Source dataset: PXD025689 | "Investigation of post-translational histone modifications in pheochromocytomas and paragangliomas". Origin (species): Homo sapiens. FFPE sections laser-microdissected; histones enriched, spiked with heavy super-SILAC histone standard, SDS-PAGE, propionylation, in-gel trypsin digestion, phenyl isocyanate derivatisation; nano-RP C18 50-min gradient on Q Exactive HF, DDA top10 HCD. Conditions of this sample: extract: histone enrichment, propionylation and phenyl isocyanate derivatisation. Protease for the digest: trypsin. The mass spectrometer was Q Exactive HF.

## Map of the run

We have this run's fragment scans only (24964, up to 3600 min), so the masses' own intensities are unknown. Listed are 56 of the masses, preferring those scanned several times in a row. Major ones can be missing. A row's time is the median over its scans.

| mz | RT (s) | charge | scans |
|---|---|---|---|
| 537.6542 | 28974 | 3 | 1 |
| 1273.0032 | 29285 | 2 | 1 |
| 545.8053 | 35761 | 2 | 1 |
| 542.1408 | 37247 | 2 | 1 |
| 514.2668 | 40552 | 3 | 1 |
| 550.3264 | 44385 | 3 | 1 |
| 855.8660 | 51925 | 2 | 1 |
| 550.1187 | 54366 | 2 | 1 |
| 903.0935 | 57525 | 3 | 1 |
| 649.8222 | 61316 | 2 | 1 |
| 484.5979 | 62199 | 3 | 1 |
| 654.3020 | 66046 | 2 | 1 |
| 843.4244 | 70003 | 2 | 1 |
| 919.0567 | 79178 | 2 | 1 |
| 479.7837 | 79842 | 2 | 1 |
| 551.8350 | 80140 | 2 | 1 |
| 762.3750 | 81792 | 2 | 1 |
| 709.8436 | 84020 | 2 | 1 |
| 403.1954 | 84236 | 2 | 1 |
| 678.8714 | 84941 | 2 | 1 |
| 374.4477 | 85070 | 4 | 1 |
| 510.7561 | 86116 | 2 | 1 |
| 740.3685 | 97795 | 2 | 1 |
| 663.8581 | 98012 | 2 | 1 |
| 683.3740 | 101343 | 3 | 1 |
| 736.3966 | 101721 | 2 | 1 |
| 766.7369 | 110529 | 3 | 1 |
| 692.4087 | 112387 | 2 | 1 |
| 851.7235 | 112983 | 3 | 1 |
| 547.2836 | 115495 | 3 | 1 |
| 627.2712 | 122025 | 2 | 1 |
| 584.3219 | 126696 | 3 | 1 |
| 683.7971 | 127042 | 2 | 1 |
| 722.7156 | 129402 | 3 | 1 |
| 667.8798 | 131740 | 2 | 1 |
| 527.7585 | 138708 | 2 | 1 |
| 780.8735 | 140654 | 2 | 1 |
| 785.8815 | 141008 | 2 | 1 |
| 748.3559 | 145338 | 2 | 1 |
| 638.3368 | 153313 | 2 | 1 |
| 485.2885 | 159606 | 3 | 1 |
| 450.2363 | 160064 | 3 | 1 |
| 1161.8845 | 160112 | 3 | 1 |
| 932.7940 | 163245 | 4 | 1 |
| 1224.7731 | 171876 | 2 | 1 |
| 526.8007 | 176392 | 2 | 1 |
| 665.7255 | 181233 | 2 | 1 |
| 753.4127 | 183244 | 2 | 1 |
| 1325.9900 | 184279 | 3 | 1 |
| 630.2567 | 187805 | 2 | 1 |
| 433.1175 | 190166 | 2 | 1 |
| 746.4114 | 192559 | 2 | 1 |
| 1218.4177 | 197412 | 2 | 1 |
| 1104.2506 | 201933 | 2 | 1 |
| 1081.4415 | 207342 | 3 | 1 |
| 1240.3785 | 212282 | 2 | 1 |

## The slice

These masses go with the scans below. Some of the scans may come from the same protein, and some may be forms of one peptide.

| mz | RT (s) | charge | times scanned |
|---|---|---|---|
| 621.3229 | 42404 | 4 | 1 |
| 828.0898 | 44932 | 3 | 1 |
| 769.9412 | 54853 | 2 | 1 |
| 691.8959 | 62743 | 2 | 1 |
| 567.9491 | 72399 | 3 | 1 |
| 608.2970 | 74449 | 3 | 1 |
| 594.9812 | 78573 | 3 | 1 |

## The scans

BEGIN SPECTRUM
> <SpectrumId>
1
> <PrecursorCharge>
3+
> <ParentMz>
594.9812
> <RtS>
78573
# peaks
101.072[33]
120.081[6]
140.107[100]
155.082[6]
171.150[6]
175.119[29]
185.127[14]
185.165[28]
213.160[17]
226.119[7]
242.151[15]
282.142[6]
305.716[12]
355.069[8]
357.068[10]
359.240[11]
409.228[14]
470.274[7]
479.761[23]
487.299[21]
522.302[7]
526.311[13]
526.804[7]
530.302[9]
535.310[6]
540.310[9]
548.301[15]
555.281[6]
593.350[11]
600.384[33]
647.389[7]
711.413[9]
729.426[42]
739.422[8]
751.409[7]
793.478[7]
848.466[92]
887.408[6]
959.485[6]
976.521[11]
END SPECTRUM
Annotated peaks:
  175.119 y1
  359.240 y2
  487.299 y3
  600.384 y4
  729.426 y5
  555.281 b5
  470.274 y3-NH3
  711.413 y5-H2O
  101.072 Q immonium
Plausible peptides: {"SPQLEDEAK[+56.0262]ELQK[+56.0262]R": "probable, 90%"}

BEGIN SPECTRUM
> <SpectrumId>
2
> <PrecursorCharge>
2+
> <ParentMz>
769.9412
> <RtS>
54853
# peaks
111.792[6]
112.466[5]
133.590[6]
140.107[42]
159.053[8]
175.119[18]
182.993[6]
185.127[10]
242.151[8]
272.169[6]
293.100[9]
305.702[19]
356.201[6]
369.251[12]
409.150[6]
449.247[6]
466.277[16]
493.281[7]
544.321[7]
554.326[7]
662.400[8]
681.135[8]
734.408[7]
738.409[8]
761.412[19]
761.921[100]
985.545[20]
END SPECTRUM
Annotated peaks:
  175.119 y1
  272.169 y2
  466.277 y4
  662.400 y6
  985.545 y9
  493.281 y9(2+)
  369.251 b2
  554.326 b4
  449.247 y4-NH3
  761.412 prec-NH3(2+)
Plausible peptides: {"K[+56.0262]K[+56.0262]NAPPEPVPPPR": "possible, 55%", "[+56.0262]-KK[+56.0262]NAPPEPVPPPR": "unlikely, 35%"}

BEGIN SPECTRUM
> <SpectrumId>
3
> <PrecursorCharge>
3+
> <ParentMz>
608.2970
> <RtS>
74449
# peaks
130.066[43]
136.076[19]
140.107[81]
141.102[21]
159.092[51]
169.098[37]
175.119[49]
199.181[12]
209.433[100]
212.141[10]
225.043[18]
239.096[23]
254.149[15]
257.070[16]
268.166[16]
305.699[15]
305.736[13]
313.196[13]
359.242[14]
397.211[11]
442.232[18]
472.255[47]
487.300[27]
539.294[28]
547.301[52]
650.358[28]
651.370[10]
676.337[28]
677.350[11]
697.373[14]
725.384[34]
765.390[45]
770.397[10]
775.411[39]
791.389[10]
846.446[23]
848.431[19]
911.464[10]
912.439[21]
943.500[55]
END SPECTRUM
Annotated peaks:
  175.119 y1
  359.242 y2
  487.300 y3
  650.358 y4
  765.390 y5
  912.439 y6
  313.196 b3
  539.294 b5
  725.384 b6
  911.464 b7
  848.431 y6-CH4SO
  136.076 Y immonium
  159.092 W immonium
Plausible peptides: {"VGRPEWWM[+15.9949]DYQK[+56.0262]R": "probable, 90%"}

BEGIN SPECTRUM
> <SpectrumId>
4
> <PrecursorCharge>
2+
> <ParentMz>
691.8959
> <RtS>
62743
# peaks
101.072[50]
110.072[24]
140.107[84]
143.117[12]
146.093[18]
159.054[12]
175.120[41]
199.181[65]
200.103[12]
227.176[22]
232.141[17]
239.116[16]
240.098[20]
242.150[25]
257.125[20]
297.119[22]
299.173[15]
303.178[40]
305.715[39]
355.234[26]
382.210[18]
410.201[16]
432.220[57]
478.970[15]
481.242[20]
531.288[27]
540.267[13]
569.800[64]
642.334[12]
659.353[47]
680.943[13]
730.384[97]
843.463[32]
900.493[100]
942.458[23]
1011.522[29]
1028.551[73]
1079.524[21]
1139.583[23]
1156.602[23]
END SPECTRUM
Annotated peaks:
  175.120 y1
  232.141 y2
  303.178 y3
  432.220 y4
  531.288 y5
  659.353 y6
  730.384 y7
  843.463 y8
  900.493 y9
  1028.551 y10
  1156.602 y11
  227.176 b2
  355.234 b3
  1011.522 y10-NH3
  1139.583 y11-NH3
  569.800 y11-H2O(2+)
  199.181 a2
  200.103 int. AQ
  242.150 int. LQ
  257.125 int. QQ
  299.173 int. QGL
  101.072 Q immonium
Plausible peptides: {"LLQQGLAQVEAGR": "confident, 99%"}

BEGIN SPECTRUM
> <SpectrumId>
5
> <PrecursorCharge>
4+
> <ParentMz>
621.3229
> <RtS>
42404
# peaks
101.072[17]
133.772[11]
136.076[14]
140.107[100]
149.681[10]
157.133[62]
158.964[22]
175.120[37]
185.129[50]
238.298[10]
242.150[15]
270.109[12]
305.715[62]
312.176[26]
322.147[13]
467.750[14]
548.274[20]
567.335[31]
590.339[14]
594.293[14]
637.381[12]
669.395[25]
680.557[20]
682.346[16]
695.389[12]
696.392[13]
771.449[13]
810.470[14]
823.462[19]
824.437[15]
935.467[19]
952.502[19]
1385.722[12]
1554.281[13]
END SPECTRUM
Annotated peaks:
  175.120 y1
  312.176 y2
  567.335 y4
  696.392 y5
  824.437 y6
  952.502 y7
  682.346 y12(2+)
  185.129 b2
  810.470 b7
  935.467 y7-NH3
  467.750 y7-H2O(2+)
  157.133 a2
  242.150 int. LQ
  270.109 int. GDP
  101.072 Q immonium
Plausible peptides: {"LAELQAK[+56.0262]HGDPGDAAQQEAK[+56.0262]HR": "unlikely, 35%"}

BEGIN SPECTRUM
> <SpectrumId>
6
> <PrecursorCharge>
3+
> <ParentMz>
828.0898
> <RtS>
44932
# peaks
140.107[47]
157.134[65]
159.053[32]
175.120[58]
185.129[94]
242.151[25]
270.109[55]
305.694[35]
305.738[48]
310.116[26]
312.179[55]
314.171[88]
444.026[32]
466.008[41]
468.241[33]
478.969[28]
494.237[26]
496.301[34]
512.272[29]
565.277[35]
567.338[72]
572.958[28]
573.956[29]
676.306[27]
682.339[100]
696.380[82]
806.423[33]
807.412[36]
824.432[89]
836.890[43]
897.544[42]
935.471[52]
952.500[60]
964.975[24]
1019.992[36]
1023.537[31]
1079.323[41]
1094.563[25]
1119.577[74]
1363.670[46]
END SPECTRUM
Annotated peaks:
  175.120 y1
  312.179 y2
  496.301 y3
  567.338 y4
  696.380 y5
  824.432 y6
  952.500 y7
  1023.537 y8
  512.272 y8(2+)
  1094.563 y9
  1363.670 y12
  682.339 y12(2+)
  836.890 y15(2+)
  185.129 b2
  314.171 b3
  1119.577 b10
  806.423 y6-H2O
  807.412 y6-NH3
  935.471 y7-NH3
  468.241 y7-NH3(2+)
  1019.992 y18-NH3(2+)
  157.134 a2
  242.151 int. LQ
  270.109 int. GDP
  310.116 int. HGD
  494.237 int. K[+56.0262]HGD
Plausible peptides: {"LAELQAK[+56.0262]HGDPGDAAQQEAK[+56.0262]HR": "probable, 85%"}

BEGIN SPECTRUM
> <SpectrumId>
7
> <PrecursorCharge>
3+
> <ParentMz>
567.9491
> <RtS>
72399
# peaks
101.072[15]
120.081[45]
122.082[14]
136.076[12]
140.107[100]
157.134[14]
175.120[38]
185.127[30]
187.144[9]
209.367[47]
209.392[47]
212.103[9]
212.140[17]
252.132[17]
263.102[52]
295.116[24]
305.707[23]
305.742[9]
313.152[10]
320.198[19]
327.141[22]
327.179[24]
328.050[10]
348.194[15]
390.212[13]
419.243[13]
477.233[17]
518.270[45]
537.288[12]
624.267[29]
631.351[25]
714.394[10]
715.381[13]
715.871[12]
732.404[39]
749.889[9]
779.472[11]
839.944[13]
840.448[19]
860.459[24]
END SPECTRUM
Annotated peaks:
  175.120 y1
  390.212 y3
  518.270 y4
  631.351 y5
  732.404 y6
  860.459 y7
  348.194 b2
  477.233 b3
  624.267 b4
  714.394 y6-H2O
  715.381 y6-NH3
  157.134 a1
  320.198 a2
  101.072 Q immonium
  120.081 F immonium
  136.076 Y immonium
Plausible peptides: {"K[+56.0262]YEM[+15.9949]FAQTLQQSR": "likely, 65%", "[+56.0262]-KYEM[+15.9949]FAQTLQQSR": "unlikely, 25%"}

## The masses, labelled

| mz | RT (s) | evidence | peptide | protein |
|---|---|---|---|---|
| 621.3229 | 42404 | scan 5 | LAELQAK[+56.0262]HGDPGDAAQQEAK[+56.0262]HR (only a guess) | PDCD5, if the peptide is right |
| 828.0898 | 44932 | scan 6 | LAELQAK[+56.0262]HGDPGDAAQQEAK[+56.0262]HR | PDCD5 |
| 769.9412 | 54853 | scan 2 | K[+56.0262]K[+56.0262]NAPPEPVPPPR (site uncertain) | VGF |
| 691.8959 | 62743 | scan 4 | LLQQGLAQVEAGR | VGF |
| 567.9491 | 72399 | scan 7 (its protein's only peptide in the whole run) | K[+56.0262]YEM[+15.9949]FAQTLQQSR (site uncertain) | VCP (rests on one peptide) |
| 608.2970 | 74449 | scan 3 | VGRPEWWM[+15.9949]DYQK[+56.0262]R | PENK |
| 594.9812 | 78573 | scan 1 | SPQLEDEAK[+56.0262]ELQK[+56.0262]R | PENK |

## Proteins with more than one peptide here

- Scans 1 and 3: 2 peptides of Proenkephalin-A (PENK, P01210). These scans cover residues 196-209 and 217-229 of its 267 residues.
- Scans 2 and 4: 2 peptides of Neurosecretory protein VGF (VGF, O15240). These scans cover residues 296-308 and 483-495 of its 615 residues.